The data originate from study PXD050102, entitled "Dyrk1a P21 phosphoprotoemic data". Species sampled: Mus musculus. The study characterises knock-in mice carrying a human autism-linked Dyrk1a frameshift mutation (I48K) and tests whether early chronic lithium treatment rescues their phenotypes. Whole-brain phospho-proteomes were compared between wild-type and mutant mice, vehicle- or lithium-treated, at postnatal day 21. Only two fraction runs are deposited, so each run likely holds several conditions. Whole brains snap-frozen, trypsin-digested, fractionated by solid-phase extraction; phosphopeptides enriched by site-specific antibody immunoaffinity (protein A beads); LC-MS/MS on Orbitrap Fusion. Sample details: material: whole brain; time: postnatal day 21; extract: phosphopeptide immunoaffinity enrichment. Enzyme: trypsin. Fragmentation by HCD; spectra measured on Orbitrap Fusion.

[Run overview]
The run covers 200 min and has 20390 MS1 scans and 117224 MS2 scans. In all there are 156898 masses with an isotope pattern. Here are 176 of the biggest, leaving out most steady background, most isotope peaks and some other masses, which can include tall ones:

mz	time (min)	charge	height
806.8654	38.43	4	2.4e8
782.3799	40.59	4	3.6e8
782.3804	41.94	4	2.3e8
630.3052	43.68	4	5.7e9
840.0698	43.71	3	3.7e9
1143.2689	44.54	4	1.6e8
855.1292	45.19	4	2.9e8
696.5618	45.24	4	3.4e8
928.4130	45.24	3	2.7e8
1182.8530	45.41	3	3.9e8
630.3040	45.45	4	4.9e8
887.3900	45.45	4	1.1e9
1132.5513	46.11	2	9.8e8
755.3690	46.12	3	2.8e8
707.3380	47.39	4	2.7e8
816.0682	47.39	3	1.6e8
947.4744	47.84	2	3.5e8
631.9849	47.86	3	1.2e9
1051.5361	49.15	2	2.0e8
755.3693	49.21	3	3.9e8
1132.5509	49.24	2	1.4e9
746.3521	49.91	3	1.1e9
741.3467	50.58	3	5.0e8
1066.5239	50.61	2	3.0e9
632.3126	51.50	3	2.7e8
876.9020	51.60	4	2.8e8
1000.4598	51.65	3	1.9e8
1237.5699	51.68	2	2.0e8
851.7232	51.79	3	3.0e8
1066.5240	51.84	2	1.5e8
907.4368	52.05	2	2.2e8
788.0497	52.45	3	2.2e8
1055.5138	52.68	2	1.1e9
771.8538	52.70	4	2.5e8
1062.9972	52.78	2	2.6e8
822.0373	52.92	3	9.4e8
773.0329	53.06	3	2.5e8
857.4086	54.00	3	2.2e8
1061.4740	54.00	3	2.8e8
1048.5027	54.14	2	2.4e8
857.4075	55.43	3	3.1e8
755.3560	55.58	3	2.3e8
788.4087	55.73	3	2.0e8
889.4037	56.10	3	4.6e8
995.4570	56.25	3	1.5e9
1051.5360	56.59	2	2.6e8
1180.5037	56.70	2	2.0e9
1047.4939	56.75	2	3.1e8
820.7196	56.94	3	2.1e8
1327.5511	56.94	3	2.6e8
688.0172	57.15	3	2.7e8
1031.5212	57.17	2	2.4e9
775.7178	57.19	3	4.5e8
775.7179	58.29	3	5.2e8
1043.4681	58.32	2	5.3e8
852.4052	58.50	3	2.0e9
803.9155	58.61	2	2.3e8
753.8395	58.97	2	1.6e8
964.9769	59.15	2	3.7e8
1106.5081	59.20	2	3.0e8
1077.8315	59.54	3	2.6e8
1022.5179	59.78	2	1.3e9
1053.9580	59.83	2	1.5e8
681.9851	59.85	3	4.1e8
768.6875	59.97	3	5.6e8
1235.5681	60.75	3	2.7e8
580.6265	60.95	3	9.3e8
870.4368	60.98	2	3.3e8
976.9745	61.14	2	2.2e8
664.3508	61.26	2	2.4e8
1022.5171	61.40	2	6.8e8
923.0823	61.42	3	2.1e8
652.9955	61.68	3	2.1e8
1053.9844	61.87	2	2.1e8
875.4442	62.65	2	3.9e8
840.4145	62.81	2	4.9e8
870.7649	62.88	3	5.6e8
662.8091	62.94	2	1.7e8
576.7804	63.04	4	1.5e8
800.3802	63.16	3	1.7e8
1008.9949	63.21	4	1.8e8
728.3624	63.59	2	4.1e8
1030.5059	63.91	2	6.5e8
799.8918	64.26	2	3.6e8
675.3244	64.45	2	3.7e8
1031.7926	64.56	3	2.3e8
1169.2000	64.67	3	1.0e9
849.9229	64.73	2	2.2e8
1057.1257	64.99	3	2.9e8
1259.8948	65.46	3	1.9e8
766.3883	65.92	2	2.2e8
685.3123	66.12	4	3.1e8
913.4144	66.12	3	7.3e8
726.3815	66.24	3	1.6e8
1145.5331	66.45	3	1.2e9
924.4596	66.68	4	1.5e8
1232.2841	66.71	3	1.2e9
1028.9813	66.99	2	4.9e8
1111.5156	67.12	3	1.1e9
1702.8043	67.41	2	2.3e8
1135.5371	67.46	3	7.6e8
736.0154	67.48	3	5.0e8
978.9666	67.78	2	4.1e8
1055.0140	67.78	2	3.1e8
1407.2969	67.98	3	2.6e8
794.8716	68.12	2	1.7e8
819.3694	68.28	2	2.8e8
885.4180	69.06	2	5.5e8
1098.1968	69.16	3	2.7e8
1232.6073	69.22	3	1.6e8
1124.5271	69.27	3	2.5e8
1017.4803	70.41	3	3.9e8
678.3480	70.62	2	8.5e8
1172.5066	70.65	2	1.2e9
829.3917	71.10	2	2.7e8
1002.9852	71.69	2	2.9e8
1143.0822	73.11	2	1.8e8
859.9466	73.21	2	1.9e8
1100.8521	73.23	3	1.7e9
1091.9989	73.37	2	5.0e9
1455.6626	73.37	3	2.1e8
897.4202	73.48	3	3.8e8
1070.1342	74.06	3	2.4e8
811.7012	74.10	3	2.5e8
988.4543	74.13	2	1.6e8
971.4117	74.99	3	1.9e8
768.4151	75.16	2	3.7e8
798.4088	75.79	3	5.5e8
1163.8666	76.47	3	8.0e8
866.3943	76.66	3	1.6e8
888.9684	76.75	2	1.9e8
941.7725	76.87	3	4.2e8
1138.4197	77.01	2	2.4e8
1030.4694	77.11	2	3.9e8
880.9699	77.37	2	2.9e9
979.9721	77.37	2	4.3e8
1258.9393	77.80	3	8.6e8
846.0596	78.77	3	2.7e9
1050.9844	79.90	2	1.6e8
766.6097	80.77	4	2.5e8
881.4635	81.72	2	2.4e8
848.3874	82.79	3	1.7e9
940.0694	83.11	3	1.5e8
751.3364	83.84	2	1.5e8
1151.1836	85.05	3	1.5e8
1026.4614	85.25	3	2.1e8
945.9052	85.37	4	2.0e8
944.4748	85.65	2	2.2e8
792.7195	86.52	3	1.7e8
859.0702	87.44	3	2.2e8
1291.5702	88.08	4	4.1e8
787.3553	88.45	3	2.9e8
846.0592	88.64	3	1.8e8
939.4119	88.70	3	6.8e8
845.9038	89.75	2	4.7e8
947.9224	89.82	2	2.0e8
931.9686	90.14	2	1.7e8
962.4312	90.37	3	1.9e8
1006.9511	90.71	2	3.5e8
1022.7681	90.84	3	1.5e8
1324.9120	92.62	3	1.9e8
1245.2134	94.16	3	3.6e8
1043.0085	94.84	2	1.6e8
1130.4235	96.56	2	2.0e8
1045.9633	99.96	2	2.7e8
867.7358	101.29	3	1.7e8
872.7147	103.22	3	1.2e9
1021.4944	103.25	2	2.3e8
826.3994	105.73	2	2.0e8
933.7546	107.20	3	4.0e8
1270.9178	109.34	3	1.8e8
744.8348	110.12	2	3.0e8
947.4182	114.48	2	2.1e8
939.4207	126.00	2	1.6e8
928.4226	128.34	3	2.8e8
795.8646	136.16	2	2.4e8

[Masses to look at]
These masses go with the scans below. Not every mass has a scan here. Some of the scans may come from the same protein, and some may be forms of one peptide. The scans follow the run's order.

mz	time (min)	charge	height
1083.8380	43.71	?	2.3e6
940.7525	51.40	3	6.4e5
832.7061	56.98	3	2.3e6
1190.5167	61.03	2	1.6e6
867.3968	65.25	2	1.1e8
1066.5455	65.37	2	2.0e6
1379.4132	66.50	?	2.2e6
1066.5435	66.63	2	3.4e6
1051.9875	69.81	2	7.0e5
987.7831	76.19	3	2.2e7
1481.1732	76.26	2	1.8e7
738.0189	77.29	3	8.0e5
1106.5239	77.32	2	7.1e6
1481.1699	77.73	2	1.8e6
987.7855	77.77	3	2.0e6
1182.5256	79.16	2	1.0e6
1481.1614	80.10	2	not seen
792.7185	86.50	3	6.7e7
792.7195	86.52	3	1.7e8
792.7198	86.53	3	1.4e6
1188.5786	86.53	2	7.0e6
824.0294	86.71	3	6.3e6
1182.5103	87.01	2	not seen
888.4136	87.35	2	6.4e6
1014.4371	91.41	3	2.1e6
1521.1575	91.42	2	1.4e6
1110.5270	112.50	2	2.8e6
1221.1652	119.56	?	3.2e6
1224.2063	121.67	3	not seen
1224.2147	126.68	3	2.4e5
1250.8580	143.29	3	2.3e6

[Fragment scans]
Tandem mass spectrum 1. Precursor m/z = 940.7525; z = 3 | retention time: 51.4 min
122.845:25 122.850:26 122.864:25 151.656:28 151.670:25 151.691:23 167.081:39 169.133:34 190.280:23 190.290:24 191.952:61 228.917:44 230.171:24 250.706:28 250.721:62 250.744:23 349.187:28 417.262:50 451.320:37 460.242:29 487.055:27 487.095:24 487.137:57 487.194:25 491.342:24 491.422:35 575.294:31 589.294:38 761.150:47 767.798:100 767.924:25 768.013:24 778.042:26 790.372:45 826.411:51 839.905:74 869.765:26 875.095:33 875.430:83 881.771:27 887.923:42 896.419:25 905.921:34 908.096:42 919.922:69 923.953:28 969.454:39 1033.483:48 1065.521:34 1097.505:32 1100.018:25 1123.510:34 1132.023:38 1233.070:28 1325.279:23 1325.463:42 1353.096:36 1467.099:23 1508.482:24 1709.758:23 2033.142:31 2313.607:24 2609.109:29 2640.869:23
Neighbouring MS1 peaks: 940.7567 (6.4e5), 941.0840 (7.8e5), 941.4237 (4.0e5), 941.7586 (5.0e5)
Sequence: (+304.21)-QGADREESPM(+15.99)TGVC(+57.02)VQQS(+79.97)PVASS
Confidence: 90%
Fragment matches:
  460.242 y5
  589.294 b8++
  790.372 b12++
  839.905 b13++
  908.096 precursor-H3PO4+++
  919.922 b14++
  969.454 b15++
  1033.483 b16++
  1097.505 b17++
  1132.023 b18-H3PO4++

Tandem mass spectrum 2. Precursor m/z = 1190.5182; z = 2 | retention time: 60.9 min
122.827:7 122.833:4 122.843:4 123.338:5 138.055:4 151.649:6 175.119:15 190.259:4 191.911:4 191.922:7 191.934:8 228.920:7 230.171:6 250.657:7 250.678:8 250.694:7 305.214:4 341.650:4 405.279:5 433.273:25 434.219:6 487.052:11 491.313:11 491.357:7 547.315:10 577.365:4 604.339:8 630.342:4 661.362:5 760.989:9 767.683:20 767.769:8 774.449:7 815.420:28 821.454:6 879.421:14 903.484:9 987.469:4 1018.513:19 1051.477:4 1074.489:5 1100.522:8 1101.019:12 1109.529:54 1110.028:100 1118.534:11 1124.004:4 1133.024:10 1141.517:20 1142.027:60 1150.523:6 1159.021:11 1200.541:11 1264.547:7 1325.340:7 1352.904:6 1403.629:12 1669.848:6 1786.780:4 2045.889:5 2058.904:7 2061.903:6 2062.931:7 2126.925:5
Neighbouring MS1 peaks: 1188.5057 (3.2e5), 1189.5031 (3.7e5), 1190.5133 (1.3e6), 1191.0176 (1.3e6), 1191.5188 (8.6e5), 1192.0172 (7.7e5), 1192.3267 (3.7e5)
Sequence: (+304.21)-QNGGLEDS(+79.97)GSGDGQM(+15.99)LC(+57.02)VR
Confidence: 55%
Alternative assignments: (+304.21)-QNGGLEDSGS(+79.97)GDGQM(+15.99)LC(+57.02)VR (prob. 40%)
The fragments leave the site open.
Fragment matches for the first candidate:
  175.119 y1
  305.214 tag ion
  405.279 a1
  433.273 b1
  434.219 y3
  547.315 b2
  604.339 b3
  630.342 y5-CH4SO
  661.362 b4
  774.449 b5
  815.420 y7-CH4SO
  879.421 y7
  903.484 b6
  987.469 y9-CH4SO
  1018.513 b7
  1051.477 y9
  1141.517 precursor-H3PO4++
  1264.547 y12-H3PO4
  1403.629 b12-H3PO4

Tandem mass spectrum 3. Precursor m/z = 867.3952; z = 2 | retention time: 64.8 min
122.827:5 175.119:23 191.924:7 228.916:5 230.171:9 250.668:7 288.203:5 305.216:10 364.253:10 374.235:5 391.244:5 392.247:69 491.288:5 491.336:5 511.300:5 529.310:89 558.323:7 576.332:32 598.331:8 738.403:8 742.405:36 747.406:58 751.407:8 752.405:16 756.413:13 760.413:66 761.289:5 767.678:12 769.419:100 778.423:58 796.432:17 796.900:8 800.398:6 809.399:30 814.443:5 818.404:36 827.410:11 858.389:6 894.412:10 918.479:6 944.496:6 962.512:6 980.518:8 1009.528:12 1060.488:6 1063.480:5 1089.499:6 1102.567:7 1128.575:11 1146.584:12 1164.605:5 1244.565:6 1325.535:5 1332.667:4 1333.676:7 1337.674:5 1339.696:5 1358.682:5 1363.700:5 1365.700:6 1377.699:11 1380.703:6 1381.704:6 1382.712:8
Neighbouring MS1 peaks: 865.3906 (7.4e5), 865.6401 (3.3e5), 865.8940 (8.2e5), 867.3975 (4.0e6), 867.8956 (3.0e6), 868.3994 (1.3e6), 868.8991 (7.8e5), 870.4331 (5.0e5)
Sequence: (+304.21)-SPSPS(+79.97)PTS(+79.97)PGSLR
Confidence: 95%
Fragment matches:
  175.119 y1
  288.203 y2
  305.216 tag ion
  364.253 a1
  392.247 b1
  511.300 y5-H2O
  529.310 y5
  558.323 b3-H2O
  576.332 b3
  598.331 y6-H3PO4
  742.405 b5-H3PO4
  796.432 y8-H3PO4
  818.404 precursor-H3PO4++
  858.389 precursor-H2O++
  894.412 y8
  1060.488 y10-H3PO4
  1244.565 y12-H3PO4

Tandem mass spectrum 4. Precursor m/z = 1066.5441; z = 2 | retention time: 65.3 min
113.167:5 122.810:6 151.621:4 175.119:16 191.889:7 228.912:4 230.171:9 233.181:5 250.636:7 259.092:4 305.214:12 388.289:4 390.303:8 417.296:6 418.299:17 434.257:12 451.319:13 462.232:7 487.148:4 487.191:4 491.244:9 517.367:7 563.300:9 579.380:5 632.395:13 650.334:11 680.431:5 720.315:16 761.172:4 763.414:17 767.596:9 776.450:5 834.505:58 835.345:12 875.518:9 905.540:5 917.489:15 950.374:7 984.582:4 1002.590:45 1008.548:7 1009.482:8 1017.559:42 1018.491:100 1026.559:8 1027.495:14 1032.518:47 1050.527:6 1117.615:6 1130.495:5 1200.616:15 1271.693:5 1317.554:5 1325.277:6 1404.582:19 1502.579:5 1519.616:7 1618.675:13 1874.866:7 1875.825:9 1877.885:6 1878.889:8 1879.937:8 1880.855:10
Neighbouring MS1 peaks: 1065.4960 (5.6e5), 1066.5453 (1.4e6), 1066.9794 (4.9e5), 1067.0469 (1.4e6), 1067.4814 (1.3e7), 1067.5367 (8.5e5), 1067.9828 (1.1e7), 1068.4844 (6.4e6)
Sequence: (+304.21)-EESLAT(+79.97)DPAPGTQK(+304.21)
Confidence: 99%
Fragment matches:
  305.214 tag ion
  434.257 b1
  451.319 y1
  563.300 b2
  579.380 y2
  650.334 b3
  680.431 y3
  763.414 b4
  834.505 y5
  905.540 y6
  917.489 b6-H3PO4
  984.582 y7-H2O
  1002.590 y7
  1017.559 precursor-H3PO4++
  1032.518 b7-H3PO4
  1117.615 y8
  1130.495 b7
  1200.616 b9-H3PO4
  1271.693 y10-H3PO4

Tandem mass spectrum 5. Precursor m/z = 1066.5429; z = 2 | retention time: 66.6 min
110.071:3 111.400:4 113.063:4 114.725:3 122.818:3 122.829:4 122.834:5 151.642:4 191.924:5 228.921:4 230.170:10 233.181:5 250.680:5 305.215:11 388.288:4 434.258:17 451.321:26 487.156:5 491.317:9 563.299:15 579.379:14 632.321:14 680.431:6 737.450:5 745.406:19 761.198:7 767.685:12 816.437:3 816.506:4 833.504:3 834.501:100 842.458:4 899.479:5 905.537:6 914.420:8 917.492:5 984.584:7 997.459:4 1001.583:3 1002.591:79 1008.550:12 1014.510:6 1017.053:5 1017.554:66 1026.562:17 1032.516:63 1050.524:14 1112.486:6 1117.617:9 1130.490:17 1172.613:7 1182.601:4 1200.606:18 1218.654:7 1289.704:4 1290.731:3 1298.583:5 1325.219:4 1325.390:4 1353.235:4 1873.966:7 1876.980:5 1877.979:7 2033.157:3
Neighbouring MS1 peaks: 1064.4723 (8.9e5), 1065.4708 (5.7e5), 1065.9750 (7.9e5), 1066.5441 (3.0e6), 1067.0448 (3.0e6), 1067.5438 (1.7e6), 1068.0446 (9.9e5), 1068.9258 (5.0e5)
The same precursor as scan 4. A modification may sit on another residue here, which would move the fragments between the two sites. Recurring here: that scan's b7, y1, y2, y3, y5, y6, y7 and y8.
Sequence: (+304.21)-EES(+79.97)LATDPAPGTQK(+304.21)
Confidence: 99%
Fragment matches:
  305.215 tag ion
  434.258 b1
  451.321 y1
  563.299 b2
  579.379 y2
  632.321 b3-H3PO4
  680.431 y3
  737.450 y4
  745.406 b4-H3PO4
  816.437 b5-H3PO4
  834.501 y5
  905.537 y6
  914.420 b5
  917.492 b6-H3PO4
  984.584 y7-H2O
  997.459 b6-H2O
  1002.591 y7
  1017.554 precursor-H3PO4++
  1032.516 b7-H3PO4
  1112.486 b7-H2O
  1117.617 y8
  1130.490 b7
  1200.606 b9-H3PO4
  1289.704 y10
  1298.583 b9

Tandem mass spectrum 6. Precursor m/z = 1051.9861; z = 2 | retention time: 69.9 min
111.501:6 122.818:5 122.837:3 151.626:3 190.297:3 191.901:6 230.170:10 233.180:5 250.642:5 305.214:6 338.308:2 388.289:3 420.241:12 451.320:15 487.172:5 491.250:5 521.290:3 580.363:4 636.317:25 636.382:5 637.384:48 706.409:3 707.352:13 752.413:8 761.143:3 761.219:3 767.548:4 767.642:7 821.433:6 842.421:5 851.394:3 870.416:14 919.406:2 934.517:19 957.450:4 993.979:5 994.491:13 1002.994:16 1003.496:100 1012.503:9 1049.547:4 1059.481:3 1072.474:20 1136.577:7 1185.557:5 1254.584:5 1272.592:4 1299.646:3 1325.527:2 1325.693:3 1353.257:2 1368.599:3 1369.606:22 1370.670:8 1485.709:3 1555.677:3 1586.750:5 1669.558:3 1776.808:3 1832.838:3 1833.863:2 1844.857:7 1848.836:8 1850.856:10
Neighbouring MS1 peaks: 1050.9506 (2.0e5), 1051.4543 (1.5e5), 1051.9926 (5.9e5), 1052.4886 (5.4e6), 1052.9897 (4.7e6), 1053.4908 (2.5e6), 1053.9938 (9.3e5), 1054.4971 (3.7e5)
Sequence: none found

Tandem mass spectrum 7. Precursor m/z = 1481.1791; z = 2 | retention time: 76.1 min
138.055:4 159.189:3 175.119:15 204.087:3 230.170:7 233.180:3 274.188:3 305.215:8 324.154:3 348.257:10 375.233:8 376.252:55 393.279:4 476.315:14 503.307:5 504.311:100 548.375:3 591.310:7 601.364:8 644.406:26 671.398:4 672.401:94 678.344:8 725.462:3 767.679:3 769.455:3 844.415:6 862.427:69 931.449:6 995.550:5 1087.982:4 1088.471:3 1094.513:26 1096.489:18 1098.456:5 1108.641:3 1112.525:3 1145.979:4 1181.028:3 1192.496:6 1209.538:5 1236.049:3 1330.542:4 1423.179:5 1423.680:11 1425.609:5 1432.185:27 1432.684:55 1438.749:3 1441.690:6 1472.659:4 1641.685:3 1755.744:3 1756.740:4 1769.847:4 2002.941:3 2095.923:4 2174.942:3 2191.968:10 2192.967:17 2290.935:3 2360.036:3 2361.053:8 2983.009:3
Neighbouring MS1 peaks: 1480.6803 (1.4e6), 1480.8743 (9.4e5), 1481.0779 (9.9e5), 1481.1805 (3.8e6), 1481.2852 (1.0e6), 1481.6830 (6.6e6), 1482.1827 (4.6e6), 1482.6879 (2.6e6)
Sequence: (+304.21)-AQPAPPELNSESEDYS(+79.97)PSSSETVR
Confidence: 98%
Fragment matches:
  175.119 y1
  274.188 y2
  305.215 tag ion
  324.154 PPE internal
  348.257 a1
  375.233 y3
  376.252 b1
  476.315 a2
  504.311 b2
  591.310 y5
  601.364 b3
  644.406 a4
  672.401 b4
  678.344 y6
  769.455 b5
  844.415 y8-H2O
  862.427 y8
  931.449 y9-H3PO4
  995.550 b7
  1094.513 y10-H3PO4
  1096.489 y20-H3PO4++
  1108.641 b8
  1192.496 y10
  1209.538 y11-H3PO4
  1425.609 y13-H3PO4
  1432.185 precursor-H3PO4++
  1432.684 precursor-H3PO4++ isotope
  1438.749 b11
  1472.659 precursor-NH3++
  1641.685 y15-H3PO4
  1755.744 y16-H3PO4
  1756.740 y16-H3PO4 isotope
  1769.847 b14
  2191.968 y20-H3PO4
  2192.967 y20-H3PO4 isotope
  2360.036 y22-H3PO4
  2361.053 y22-H3PO4 isotope

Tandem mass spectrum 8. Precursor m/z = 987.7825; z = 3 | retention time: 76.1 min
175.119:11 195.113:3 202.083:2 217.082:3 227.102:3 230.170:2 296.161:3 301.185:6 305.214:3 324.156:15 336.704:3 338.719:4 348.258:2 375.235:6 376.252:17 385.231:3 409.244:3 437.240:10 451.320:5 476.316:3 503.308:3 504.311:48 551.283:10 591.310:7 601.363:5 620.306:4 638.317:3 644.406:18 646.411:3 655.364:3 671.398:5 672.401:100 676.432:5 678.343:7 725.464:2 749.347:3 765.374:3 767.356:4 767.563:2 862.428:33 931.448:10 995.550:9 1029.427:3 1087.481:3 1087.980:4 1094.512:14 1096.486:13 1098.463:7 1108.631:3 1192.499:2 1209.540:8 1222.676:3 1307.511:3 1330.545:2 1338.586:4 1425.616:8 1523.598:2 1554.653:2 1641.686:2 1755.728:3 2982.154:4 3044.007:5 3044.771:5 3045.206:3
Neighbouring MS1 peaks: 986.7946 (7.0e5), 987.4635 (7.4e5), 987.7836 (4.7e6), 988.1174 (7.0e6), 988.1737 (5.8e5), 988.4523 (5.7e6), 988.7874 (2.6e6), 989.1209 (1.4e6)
Same neutral mass as scan 7, at another charge and at about the same time. Recurring here: that scan's b7, b8, y1, y3, y5, y6, y8 and y10.
Sequence: (+304.21)-AQPAPPELNSESEDYS(+79.97)PSSSETVR
Confidence: 99%
Fragment matches:
  175.119 y1
  195.113 PP internal
  202.083 NS internal
  217.082 SE internal
  227.102 PE internal
  296.161 y5++
  305.214 tag ion
  324.156 PPE internal
  348.258 a1
  375.235 y3
  376.252 b1
  437.240 PPEL internal
  476.316 a2
  504.311 b2
  551.283 PPELN internal
  591.310 y5
  601.363 b3
  638.317 PPELNS internal
  644.406 a4
  672.401 b4
  678.343 y6
  765.374 y7
  862.428 y8
  931.448 y9-H3PO4
  995.550 b7
  1029.427 y9
  1094.512 y10-H3PO4
  1096.486 y20-H3PO4++
  1108.631 b8
  1192.499 y10
  1209.540 y11-H3PO4
  1222.676 b9
  1307.511 y11
  1338.586 y12-H3PO4
  1425.616 y13-H3PO4
  1523.598 y13
  1554.653 y14-H3PO4
  1641.686 y15-H3PO4
  1755.728 y16-H3PO4

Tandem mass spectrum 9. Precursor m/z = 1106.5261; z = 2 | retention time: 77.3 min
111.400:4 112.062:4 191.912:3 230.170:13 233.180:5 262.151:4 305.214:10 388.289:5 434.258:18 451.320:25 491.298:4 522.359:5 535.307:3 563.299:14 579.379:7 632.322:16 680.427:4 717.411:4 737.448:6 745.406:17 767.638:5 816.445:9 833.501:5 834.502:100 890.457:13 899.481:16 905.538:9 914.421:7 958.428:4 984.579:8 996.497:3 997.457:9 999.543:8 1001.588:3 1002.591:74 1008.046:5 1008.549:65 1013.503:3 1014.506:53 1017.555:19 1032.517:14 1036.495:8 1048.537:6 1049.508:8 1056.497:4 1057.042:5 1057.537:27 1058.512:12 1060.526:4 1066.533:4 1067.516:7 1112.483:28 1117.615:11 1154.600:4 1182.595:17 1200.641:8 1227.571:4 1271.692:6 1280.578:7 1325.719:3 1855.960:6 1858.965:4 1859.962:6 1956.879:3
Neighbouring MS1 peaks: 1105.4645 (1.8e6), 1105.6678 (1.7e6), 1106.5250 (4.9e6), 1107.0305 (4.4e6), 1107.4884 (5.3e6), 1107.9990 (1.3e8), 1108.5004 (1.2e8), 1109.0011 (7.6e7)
Compared with scan 4, this peptide measures about 79.96 Da heavier. The peaks in common include that scan's b2, y1, y2, y3, y5, y6, y7 and y8.
Sequence: (+304.21)-EES(+79.97)LAT(+79.97)DPAPGTQK(+304.21)
Confidence: 99%
Fragment matches:
  305.214 tag ion
  434.258 b1
  451.320 y1
  535.307 a2
  563.299 b2
  579.379 y2
  632.322 b3-H3PO4
  680.427 y3
  737.448 y4
  745.406 b4-H3PO4
  816.445 b5-H3PO4
  834.502 y5
  905.538 y6
  914.421 b5
  984.579 y7-H2O
  997.457 b6-H3PO4
  1002.591 y7
  1057.537 precursor-H3PO4++
  1112.483 b7-H3PO4
  1117.615 y8
  1271.692 y10-H3PO4
  1280.578 b9-H3PO4

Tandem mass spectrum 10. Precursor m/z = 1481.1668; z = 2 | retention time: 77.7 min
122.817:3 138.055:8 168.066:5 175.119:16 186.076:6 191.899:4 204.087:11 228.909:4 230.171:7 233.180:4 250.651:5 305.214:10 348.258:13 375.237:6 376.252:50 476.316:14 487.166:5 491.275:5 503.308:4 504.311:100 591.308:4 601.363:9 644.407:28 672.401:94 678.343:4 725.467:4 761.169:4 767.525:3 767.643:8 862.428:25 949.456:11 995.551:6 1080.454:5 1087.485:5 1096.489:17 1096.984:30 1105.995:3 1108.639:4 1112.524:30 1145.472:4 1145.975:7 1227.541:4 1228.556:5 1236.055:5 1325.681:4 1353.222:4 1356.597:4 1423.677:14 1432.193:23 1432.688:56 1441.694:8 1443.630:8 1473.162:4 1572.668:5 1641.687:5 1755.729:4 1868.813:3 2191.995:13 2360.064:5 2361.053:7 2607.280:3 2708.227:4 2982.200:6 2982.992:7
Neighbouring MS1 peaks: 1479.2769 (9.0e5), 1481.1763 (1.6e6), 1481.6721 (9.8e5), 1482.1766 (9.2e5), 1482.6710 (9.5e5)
Same neutral mass as scan 8, at another charge, but 2 min later. A modification may sit on another residue here, which would move the fragments between the two sites. Recurring here: that scan's b4, b7, b8, y1, y3, y5, y6 and y8.
Sequence: (+304.21)-AQPAPPELNS(+79.97)ESEDYSPSSSETVR
Confidence: 99%
Fragment matches:
  175.119 y1
  305.214 tag ion
  348.258 a1
  375.237 y3
  376.252 b1
  476.316 a2
  504.311 b2
  591.308 y5
  601.363 b3
  644.407 a4
  672.401 b4
  678.343 y6
  862.428 y8
  949.456 y9
  995.551 b7
  1096.489 y20-H3PO4++
  1096.984 y20-H3PO4++ isotope
  1108.639 b8
  1112.524 y10
  1145.472 y20++
  1145.975 y20++ isotope
  1227.541 y11
  1356.597 y12
  1432.193 precursor-H3PO4++
  1432.688 precursor-H3PO4++ isotope
  1443.630 y13
  1572.668 y14
  1641.687 y15-H3PO4
  1755.729 y16-H3PO4
  1868.813 y17-H3PO4

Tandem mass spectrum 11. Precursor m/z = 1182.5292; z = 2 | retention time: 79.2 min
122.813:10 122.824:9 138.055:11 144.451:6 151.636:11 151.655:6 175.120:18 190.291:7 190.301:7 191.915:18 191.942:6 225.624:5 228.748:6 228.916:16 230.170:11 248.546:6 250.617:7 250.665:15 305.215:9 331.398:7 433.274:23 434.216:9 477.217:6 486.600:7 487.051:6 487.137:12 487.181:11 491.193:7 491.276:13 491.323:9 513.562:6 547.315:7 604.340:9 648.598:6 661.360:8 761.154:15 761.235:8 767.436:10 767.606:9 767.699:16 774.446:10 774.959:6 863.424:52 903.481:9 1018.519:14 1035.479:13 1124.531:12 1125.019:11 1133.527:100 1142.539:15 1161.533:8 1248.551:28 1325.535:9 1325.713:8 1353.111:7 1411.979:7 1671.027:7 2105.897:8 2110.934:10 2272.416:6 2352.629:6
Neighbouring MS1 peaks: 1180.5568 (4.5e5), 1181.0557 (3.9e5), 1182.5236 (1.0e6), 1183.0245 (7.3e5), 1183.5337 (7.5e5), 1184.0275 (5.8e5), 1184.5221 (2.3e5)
Sequence: (+304.21)-QNGGLEDSGS(+79.97)GDGQMLC(+57.02)VR
Confidence: 70%
Alternative assignments: (+304.21)-QNGGLEDS(+79.97)GSGDGQMLC(+57.02)VR (prob. 15%)
The fragments leave the site open.
Fragment matches for the first candidate:
  175.120 y1
  305.215 tag ion
  433.274 b1
  434.216 y3
  547.315 b2
  604.340 b3
  661.360 b4
  774.446 b5
  863.424 y7
  903.481 b6
  1018.519 b7
  1035.479 y9
  1133.527 precursor-H3PO4++
  1248.551 y12-H3PO4

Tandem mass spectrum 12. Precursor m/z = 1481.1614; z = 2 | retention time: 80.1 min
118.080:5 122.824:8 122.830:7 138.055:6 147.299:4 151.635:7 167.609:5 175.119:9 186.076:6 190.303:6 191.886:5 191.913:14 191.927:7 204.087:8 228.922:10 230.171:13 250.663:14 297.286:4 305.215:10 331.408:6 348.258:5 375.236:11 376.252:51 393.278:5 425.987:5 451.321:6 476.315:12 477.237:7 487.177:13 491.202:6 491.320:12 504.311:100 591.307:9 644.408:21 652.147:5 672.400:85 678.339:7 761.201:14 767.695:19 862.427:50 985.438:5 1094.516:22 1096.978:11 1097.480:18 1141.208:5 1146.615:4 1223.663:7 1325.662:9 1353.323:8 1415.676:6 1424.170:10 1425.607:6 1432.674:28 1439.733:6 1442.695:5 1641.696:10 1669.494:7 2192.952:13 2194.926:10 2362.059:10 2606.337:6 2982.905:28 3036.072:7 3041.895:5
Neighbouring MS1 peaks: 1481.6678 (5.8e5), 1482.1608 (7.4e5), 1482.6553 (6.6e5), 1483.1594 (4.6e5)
Same precursor as scan 10, but 2 min later. A modification may sit on another residue here, which would move the fragments between the two sites. Recurring here: scan 10's b1, b2, b4, y1, y3, y5, y6 and y8.
Sequence: (+304.21)-AQPAPPELNSESEDYS(+79.97)PSSSETVR
Confidence: 90%
Fragment matches:
  175.119 y1
  305.215 tag ion
  348.258 a1
  375.236 y3
  376.252 b1
  476.315 a2
  504.311 b2
  591.307 y5
  644.408 a4
  672.400 b4
  678.339 y6
  862.427 y8
  1094.516 y10-H3PO4
  1425.607 y13-H3PO4
  1641.696 y15-H3PO4

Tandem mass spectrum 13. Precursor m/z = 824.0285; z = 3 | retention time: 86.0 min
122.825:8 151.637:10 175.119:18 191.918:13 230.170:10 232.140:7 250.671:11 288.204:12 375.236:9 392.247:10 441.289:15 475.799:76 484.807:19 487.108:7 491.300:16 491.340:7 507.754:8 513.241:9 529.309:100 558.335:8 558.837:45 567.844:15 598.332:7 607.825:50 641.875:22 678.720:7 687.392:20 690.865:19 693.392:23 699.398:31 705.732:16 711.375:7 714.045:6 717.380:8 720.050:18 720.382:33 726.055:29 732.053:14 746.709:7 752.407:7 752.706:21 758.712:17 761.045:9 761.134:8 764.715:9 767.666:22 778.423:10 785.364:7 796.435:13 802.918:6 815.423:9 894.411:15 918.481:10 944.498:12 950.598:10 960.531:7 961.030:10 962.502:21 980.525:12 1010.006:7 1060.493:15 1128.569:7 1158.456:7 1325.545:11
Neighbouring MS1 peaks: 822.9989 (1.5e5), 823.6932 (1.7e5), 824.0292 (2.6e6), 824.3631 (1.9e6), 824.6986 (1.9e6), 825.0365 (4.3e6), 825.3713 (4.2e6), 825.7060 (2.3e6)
Relative to scan 3, the neutral mass is about 736.29 Da heavier. The peaks in common include scan 3's b1, y1, y2, y5 and y8.
Sequence: (+304.21)-SGK(+304.21)S(+79.97)PS(+79.97)PS(+79.97)PTS(+79.97)PGSLR
Confidence: 98%
Fragment matches:
  175.119 y1
  288.204 y2
  375.236 y3
  392.247 b1
  441.289 b3++
  475.799 b4-H3PO4++
  529.309 y5
  598.332 y6-H3PO4
  607.825 b6-H3PO4++
  796.435 y8-H3PO4
  894.411 y8
  950.598 b4-H3PO4
  1060.493 y10-H3PO4
  1158.456 y10

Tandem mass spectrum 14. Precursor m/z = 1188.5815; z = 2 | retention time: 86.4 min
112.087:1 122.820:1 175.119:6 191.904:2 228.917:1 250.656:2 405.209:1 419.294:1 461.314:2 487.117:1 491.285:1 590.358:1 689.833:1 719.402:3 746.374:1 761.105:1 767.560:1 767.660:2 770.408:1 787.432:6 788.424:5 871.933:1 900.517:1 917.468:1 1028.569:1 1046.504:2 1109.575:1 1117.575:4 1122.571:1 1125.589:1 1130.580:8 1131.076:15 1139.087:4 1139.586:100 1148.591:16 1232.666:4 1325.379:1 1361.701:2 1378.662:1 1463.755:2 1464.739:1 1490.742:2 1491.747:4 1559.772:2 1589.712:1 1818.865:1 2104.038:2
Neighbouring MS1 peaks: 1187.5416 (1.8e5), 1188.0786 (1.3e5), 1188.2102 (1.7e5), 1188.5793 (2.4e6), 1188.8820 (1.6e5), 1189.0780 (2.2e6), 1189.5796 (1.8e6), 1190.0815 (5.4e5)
Sequence: (+304.21)-REES(+79.97)EEGFQIPATITER
Confidence: 99%
Fragment matches:
  112.087 imm. R-NH3
  175.119 y1
  405.209 y3
  461.314 b1
  590.358 b2
  689.833 b9-H3PO4++
  719.402 b3
  746.374 b10-H3PO4++
  770.408 y7-NH3
  787.432 y7
  788.424 b4-H3PO4
  900.517 y8
  917.468 b5-H3PO4
  1028.569 y9
  1046.504 b6-H3PO4
  1139.586 precursor-H3PO4++
  1232.666 y11
  1361.701 y12
  1378.662 b9-H3PO4
  1490.742 y13
  1491.747 b10-H3PO4
  1559.772 y14-H3PO4
  1589.712 b10
  2104.038 b16-H3PO4

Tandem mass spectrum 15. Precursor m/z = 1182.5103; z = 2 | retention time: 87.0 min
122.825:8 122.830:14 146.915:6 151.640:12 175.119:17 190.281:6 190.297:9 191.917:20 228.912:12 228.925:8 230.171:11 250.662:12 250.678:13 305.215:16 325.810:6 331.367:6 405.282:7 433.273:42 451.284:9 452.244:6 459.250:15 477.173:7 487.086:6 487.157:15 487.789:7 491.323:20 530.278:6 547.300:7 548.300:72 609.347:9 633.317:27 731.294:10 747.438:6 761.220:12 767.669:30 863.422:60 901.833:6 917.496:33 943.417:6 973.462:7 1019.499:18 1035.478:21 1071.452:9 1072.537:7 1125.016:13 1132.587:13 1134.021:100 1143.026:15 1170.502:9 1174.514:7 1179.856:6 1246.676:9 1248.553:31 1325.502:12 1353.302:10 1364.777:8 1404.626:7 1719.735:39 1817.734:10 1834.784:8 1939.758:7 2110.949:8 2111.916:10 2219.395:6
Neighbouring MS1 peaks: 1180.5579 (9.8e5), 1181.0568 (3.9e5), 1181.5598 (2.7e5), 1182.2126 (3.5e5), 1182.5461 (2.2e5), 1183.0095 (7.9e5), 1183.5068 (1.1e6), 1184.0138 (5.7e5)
Sequence: (+304.21)-QNGGLEDS(+79.97)GSGDGQMLC(+57.02)VR
Confidence: 45%
Alternative assignments: (+304.21)-QNGGLEDSGS(+79.97)GDGQMLC(+57.02)VR (prob. 40%)
The fragments leave the site open.
Fragment matches for the first candidate:
  175.119 y1
  305.215 tag ion
  405.282 a1
  433.273 b1
  530.278 y4-NH3
  547.300 y4
  863.422 y7
  1035.478 y9
  1248.553 y12-H3PO4
  1817.734 b15

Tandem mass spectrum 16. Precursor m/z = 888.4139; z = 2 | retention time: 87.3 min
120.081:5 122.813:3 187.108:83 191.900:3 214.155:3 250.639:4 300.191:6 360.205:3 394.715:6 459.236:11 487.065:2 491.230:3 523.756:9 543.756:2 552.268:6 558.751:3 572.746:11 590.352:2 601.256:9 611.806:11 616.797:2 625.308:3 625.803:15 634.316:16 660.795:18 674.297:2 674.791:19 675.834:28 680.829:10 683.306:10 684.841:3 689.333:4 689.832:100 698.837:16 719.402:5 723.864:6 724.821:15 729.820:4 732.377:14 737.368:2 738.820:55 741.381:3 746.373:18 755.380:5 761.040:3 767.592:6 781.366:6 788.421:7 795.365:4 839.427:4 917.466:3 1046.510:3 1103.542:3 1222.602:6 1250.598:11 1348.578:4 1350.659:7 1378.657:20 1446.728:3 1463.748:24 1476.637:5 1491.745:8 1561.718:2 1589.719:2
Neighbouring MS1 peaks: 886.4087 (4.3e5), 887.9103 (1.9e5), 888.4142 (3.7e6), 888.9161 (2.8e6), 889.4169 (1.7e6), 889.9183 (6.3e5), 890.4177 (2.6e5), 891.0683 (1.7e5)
Compared with scan 14, this peptide measures about 600.34 Da lighter. Recurring here: scan 14's b2, b3 and b10.
Sequence: (+304.21)-REES(+79.97)EEGFQIPA
Confidence: 99%
Fragment matches:
  120.081 imm. F
  187.108 y2
  300.191 y3
  523.756 b6-H3PO4++
  552.268 b7-H3PO4++
  572.746 b6++
  590.352 b2
  601.256 b7++
  625.803 b8-H3PO4++
  674.791 b8++
  689.832 b9-H3PO4++
  719.402 b3
  729.820 b9-H2O++
  738.820 b9++
  746.373 b10-H3PO4++
  788.421 b4-H3PO4
  795.365 b10++
  839.427 precursor-H3PO4++
  917.466 b5-H3PO4
  1046.510 b6-H3PO4
  1250.598 b8-H3PO4
  1348.578 b8
  1378.657 b9-H3PO4
  1476.637 b9
  1491.745 b10-H3PO4
  1561.718 a10
  1589.719 b10

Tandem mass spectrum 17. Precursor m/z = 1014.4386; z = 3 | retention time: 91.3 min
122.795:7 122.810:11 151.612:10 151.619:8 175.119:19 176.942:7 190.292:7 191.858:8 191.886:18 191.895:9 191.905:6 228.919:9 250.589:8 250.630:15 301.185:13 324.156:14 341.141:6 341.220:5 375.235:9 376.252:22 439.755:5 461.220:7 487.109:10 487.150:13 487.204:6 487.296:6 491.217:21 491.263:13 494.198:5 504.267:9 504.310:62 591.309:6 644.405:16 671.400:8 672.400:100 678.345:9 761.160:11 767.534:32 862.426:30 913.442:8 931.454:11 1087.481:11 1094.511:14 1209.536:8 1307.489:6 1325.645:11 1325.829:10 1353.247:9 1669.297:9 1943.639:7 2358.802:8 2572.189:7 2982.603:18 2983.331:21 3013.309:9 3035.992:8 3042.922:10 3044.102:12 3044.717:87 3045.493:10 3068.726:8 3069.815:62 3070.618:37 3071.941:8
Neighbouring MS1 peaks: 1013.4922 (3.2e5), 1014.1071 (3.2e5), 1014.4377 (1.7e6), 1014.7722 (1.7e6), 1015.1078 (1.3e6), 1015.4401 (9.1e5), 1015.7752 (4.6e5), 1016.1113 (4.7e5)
Sequence: (+304.21)-AQPAPPELNS(+79.97)ESEDYS(+79.97)PSSSETVR
Confidence: 45%
Alternative assignments: (+304.21)-AQPAPPELNSES(+79.97)EDYS(+79.97)PSSSETVR (prob. 45%)
The fragments leave the site open.
Fragment matches for the first candidate:
  175.119 y1
  324.156 PPE internal
  375.235 y3
  376.252 b1
  504.310 b2
  591.309 y5
  644.405 a4
  672.400 b4
  678.345 y6
  862.426 y8
  931.454 y9-H3PO4
  1094.511 y10-H3PO4
  1209.536 y11-H3PO4

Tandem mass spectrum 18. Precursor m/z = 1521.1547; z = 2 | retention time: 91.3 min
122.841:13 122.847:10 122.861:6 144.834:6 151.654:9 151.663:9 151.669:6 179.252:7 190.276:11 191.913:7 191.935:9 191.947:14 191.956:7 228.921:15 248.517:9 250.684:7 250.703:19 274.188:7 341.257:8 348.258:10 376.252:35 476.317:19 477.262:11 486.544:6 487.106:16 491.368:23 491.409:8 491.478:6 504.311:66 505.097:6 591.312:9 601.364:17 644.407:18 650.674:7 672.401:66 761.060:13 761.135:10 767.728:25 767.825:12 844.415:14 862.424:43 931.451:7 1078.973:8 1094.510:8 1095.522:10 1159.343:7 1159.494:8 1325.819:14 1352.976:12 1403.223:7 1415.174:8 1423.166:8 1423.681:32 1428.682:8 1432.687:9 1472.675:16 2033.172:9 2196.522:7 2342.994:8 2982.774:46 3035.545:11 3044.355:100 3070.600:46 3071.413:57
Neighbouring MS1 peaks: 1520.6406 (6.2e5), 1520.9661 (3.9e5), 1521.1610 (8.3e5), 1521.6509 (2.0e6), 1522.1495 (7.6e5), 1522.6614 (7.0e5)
Relative to scan 7, this peptide measures about 79.95 Da heavier. Recurring here: that scan's b1, b2, b3, b4, y2, y5 and y8.
Sequence: (+304.21)-AQPAPPELNS(+79.97)ESEDYS(+79.97)PSSSETVR
Confidence: 55%
Alternative assignments: (+304.21)-AQPAPPELNSES(+79.97)EDYS(+79.97)PSSSETVR (prob. 30%); something unlisted (prob. 15%)
The fragments leave the site open.
Fragment matches for the first candidate:
  274.188 y2
  348.258 a1
  376.252 b1
  476.317 a2
  504.311 b2
  591.312 y5
  601.364 b3
  644.407 a4
  672.401 b4
  844.415 y8-H2O
  862.424 y8
  931.451 y9-H3PO4
  1094.510 y10-H3PO4
  1095.522 y10-H3PO4 isotope

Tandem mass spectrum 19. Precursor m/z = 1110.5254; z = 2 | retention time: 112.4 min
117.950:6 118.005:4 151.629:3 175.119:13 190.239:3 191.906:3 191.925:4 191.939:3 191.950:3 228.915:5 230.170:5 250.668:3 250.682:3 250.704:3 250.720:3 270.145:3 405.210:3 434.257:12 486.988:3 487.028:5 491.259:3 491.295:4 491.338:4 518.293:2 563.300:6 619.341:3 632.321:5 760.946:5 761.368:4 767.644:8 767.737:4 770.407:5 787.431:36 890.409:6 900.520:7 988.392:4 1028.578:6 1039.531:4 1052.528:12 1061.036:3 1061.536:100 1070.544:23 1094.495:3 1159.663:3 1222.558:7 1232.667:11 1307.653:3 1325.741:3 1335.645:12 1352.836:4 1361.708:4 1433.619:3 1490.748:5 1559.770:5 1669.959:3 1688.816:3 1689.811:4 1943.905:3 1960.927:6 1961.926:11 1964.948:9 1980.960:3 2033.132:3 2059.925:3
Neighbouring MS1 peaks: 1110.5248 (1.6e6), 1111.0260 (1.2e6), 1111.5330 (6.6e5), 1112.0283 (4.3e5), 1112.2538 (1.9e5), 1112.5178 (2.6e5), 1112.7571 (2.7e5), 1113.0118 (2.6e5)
Against scan 14, the neutral mass is about 156.11 Da lighter. Shared peaks include that scan's y1, y3, y7, y8, y9, y11, y12 and y13. Shifted by that mass: scan 14's b3 to 563.300 (b2 here), b10 to 1433.619 (b9 here).
Sequence: (+304.21)-EES(+79.97)EEGFQIPATITER
Confidence: 99%
Fragment matches:
  175.119 y1
  270.145 PAT internal
  405.210 y3
  434.257 b1
  518.293 y4
  563.300 b2
  619.341 y5
  632.321 b3-H3PO4
  761.368 b4-H3PO4
  770.407 y7-NH3
  787.431 y7
  890.409 b5-H3PO4
  900.520 y8
  988.392 b5
  1028.578 y9
  1061.536 precursor-H3PO4++
  1094.495 b7-H3PO4
  1222.558 b8-H3PO4
  1232.667 y11
  1335.645 b9-H3PO4
  1361.708 y12
  1433.619 b9
  1490.748 y13
  1559.770 y14-H3PO4
  1688.816 y15-H3PO4
  1689.811 y15-H3PO4 isotope

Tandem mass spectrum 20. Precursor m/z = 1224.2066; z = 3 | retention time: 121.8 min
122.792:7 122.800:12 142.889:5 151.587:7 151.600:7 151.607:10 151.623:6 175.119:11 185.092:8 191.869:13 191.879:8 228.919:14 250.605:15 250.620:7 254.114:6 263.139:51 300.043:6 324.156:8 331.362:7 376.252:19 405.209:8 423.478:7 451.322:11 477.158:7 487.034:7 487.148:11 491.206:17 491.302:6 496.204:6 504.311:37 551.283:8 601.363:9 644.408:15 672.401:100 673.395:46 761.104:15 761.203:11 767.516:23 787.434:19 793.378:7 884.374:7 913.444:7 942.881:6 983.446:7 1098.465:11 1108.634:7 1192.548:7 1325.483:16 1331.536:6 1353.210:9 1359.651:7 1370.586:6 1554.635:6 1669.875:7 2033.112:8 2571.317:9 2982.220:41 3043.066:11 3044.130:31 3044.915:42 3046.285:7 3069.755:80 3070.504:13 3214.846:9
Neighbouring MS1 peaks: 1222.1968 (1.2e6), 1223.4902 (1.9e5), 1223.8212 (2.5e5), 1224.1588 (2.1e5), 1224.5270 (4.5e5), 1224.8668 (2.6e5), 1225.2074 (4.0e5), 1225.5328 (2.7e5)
Sequence: (+304.21)-AQPAPPELNS(+79.97)ESEDYSPSSSETVRSPNS(+79.97)PF
Confidence: 15%
Alternative assignments: (+304.21)-AQPAPPELNS(+79.97)ESEDYSPSSSETVRS(+79.97)PNSPF (prob. 10%); (+304.21)-AQPAPPELNSESEDYS(+79.97)PSSSETVRSPNS(+79.97)PF (prob. 10%); (+304.21)-AQPAPPELNSESEDYS(+79.97)PSSSETVRS(+79.97)PNSPF (prob. 10%); something unlisted (prob. 55%)
The fragments leave the site open.
Fragment matches for the first candidate:
  263.139 y2
  324.156 PPE internal
  376.252 b1
  504.311 b2
  551.283 PPELN internal
  601.363 b3
  644.408 a4
  672.401 b4
  884.374 y7
  1108.634 b8
  1554.635 y14-NH3

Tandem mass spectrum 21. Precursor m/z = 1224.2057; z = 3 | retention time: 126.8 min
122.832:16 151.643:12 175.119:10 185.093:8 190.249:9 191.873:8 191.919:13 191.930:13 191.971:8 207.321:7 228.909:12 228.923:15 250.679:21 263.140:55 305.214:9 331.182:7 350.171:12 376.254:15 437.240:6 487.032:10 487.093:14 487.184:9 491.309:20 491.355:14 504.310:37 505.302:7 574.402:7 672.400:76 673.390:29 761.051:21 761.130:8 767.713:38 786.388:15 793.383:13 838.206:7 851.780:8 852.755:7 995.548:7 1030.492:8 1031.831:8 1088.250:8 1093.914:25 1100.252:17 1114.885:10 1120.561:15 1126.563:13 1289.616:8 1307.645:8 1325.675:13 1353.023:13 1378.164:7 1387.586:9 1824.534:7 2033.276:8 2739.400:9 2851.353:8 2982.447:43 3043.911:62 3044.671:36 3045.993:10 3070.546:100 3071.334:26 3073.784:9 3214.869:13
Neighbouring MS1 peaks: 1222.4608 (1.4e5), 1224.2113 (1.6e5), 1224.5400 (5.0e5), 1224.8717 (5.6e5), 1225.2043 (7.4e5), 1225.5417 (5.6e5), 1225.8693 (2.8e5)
Sequence: (+304.21)-AQPAPPELNS(+79.97)ESEDYSPSSSETVRS(+79.97)PNSPF
Confidence: 30%
Alternative assignments: (+304.21)-AQPAPPELNSESEDYS(+79.97)PSSSETVRS(+79.97)PNSPF (prob. 25%); (+304.21)-AQPAPPELNSESEDYSPS(+79.97)SSETVRS(+79.97)PNSPF (prob. 10%); (+304.21)-AQPAPPELNSES(+79.97)EDYSPSSSETVRS(+79.97)PNSPF (prob. 10%); something unlisted (prob. 25%)
The fragments leave the site open.
Fragment matches for the first candidate:
  263.140 y2
  305.214 tag ion
  350.171 y3
  376.254 b1
  437.240 PPEL internal
  504.310 b2
  672.400 b4
  786.388 y7-H3PO4
  995.548 b7
  1289.616 y12-H3PO4
  1387.586 y12

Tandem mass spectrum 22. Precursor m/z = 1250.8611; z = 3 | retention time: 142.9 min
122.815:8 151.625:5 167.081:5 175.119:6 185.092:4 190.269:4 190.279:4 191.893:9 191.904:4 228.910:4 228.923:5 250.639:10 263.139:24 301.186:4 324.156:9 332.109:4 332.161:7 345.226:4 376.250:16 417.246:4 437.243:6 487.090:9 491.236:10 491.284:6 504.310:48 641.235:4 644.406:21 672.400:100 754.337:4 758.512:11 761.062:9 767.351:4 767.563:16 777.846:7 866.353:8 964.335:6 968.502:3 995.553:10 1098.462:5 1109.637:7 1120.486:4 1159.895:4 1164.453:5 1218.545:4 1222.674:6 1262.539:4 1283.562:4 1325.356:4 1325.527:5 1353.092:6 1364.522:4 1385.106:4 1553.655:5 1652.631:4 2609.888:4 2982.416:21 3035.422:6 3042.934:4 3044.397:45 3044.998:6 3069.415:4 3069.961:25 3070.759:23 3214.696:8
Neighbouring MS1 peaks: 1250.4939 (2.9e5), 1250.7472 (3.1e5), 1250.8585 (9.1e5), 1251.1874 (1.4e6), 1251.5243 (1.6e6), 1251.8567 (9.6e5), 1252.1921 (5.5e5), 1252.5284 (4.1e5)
Against scan 7, the neutral mass is about 789.22 Da heavier. Shared peaks include scan 7's b1, b2, b4 and b7. Shifted by that mass: scan 7's y1 to 964.335 (y7 here), y3 to 1164.453 (y9 here).
Sequence: (+304.21)-AQPAPPELNSESEDYS(+79.97)PSSSETVRS(+79.97)PNS(+79.97)PF
Confidence: 50%
Alternative assignments: (+304.21)-AQPAPPELNS(+79.97)ESEDYSPSSSETVRS(+79.97)PNS(+79.97)PF (prob. 15%); (+304.21)-AQPAPPELNSES(+79.97)EDYSPSSSETVRS(+79.97)PNS(+79.97)PF (prob. 10%); something unlisted (prob. 25%)
The fragments leave the site open.
Fragment matches for the first candidate:
  263.139 y2
  324.156 PPE internal
  332.109 SED internal
  332.161 y3-H3PO4
  376.250 b1
  437.243 PPEL internal
  504.310 b2
  641.235 y5
  644.406 a4
  672.400 b4
  866.353 y7-H3PO4
  964.335 y7
  995.553 b7
  1164.453 y9
  1222.674 b9
  1553.655 y14-H3PO4

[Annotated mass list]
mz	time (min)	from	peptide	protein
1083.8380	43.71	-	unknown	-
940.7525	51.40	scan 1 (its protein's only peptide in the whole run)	(+304.21)-QGADREESPM(+15.99)TGVC(+57.02)VQQS(+79.97)PVASS	Dyrk1a (rests on one peptide)
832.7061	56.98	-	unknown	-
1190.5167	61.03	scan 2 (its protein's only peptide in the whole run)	(+304.21)-QNGGLEDS(+79.97)GSGDGQM(+15.99)LC(+57.02)VR (site uncertain)	Kcnd1 (rests on one peptide)
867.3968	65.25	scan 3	(+304.21)-SPSPS(+79.97)PTS(+79.97)PGSLR	Dclk1
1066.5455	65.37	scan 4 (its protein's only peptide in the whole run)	(+304.21)-EESLAT(+79.97)DPAPGTQK(+304.21)	Pakap (rests on one peptide)
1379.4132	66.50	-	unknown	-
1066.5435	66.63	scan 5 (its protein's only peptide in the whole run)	(+304.21)-EES(+79.97)LATDPAPGTQK(+304.21)	Pakap (rests on one peptide)
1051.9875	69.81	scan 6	unknown	-
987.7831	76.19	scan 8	(+304.21)-AQPAPPELNSESEDYS(+79.97)PSSSETVR	Dclk1
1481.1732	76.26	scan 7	(+304.21)-AQPAPPELNSESEDYS(+79.97)PSSSETVR	Dclk1
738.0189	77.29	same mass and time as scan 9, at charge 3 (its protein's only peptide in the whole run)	(+304.21)-EES(+79.97)LAT(+79.97)DPAPGTQK(+304.21)	Pakap (rests on one peptide)
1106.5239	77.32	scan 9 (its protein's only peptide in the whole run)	(+304.21)-EES(+79.97)LAT(+79.97)DPAPGTQK(+304.21)	Pakap (rests on one peptide)
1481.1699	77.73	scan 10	(+304.21)-AQPAPPELNS(+79.97)ESEDYSPSSSETVR	Dclk1
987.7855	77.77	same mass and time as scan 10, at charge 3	(+304.21)-AQPAPPELNS(+79.97)ESEDYSPSSSETVR	Dclk1
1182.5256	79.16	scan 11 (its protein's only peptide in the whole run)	(+304.21)-QNGGLEDSGS(+79.97)GDGQMLC(+57.02)VR (site uncertain)	Kcnd1 (rests on one peptide)
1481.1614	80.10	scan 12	(+304.21)-AQPAPPELNSESEDYS(+79.97)PSSSETVR	Dclk1
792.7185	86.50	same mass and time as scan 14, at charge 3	(+304.21)-REES(+79.97)EEGFQIPATITER	Dclk1
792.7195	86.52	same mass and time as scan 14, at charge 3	(+304.21)-REES(+79.97)EEGFQIPATITER	Dclk1
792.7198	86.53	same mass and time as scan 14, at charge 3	(+304.21)-REES(+79.97)EEGFQIPATITER	Dclk1
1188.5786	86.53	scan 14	(+304.21)-REES(+79.97)EEGFQIPATITER	Dclk1
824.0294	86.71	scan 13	(+304.21)-SGK(+304.21)S(+79.97)PS(+79.97)PS(+79.97)PTS(+79.97)PGSLR	Dclk1
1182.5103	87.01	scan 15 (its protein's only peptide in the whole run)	(+304.21)-QNGGLEDS(+79.97)GSGDGQMLC(+57.02)VR (site uncertain)	Kcnd1 (rests on one peptide)
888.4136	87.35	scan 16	(+304.21)-REES(+79.97)EEGFQIPA	Dclk1
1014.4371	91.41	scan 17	(+304.21)-AQPAPPELNS(+79.97)ESEDYS(+79.97)PSSSETVR (site uncertain)	Dclk1
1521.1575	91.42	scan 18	(+304.21)-AQPAPPELNS(+79.97)ESEDYS(+79.97)PSSSETVR (site uncertain)	Dclk1
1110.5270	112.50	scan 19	(+304.21)-EES(+79.97)EEGFQIPATITER	Dclk1
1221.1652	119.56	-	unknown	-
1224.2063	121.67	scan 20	(+304.21)-AQPAPPELNS(+79.97)ESEDYSPSSSETVRSPNS(+79.97)PF (only a guess)	Dclk1, if the peptide is right
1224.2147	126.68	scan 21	(+304.21)-AQPAPPELNS(+79.97)ESEDYSPSSSETVRS(+79.97)PNSPF (only a guess)	Dclk1, if the peptide is right
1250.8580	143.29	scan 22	(+304.21)-AQPAPPELNSESEDYS(+79.97)PSSSETVRS(+79.97)PNS(+79.97)PF (uncertain)	Dclk1, if the peptide is right

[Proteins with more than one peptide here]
- Scans 3, 7, 8, 10, 12, 13, 14, 16, 17, 18 and 19: 6 peptides of Serine/threonine-protein kinase DCLK1 (Dclk1, Q9JLM8). These scans cover residues 327-342, 389-405 and 727-750 of its 756 residues. Scans 20, 21 and 22 may belong here too.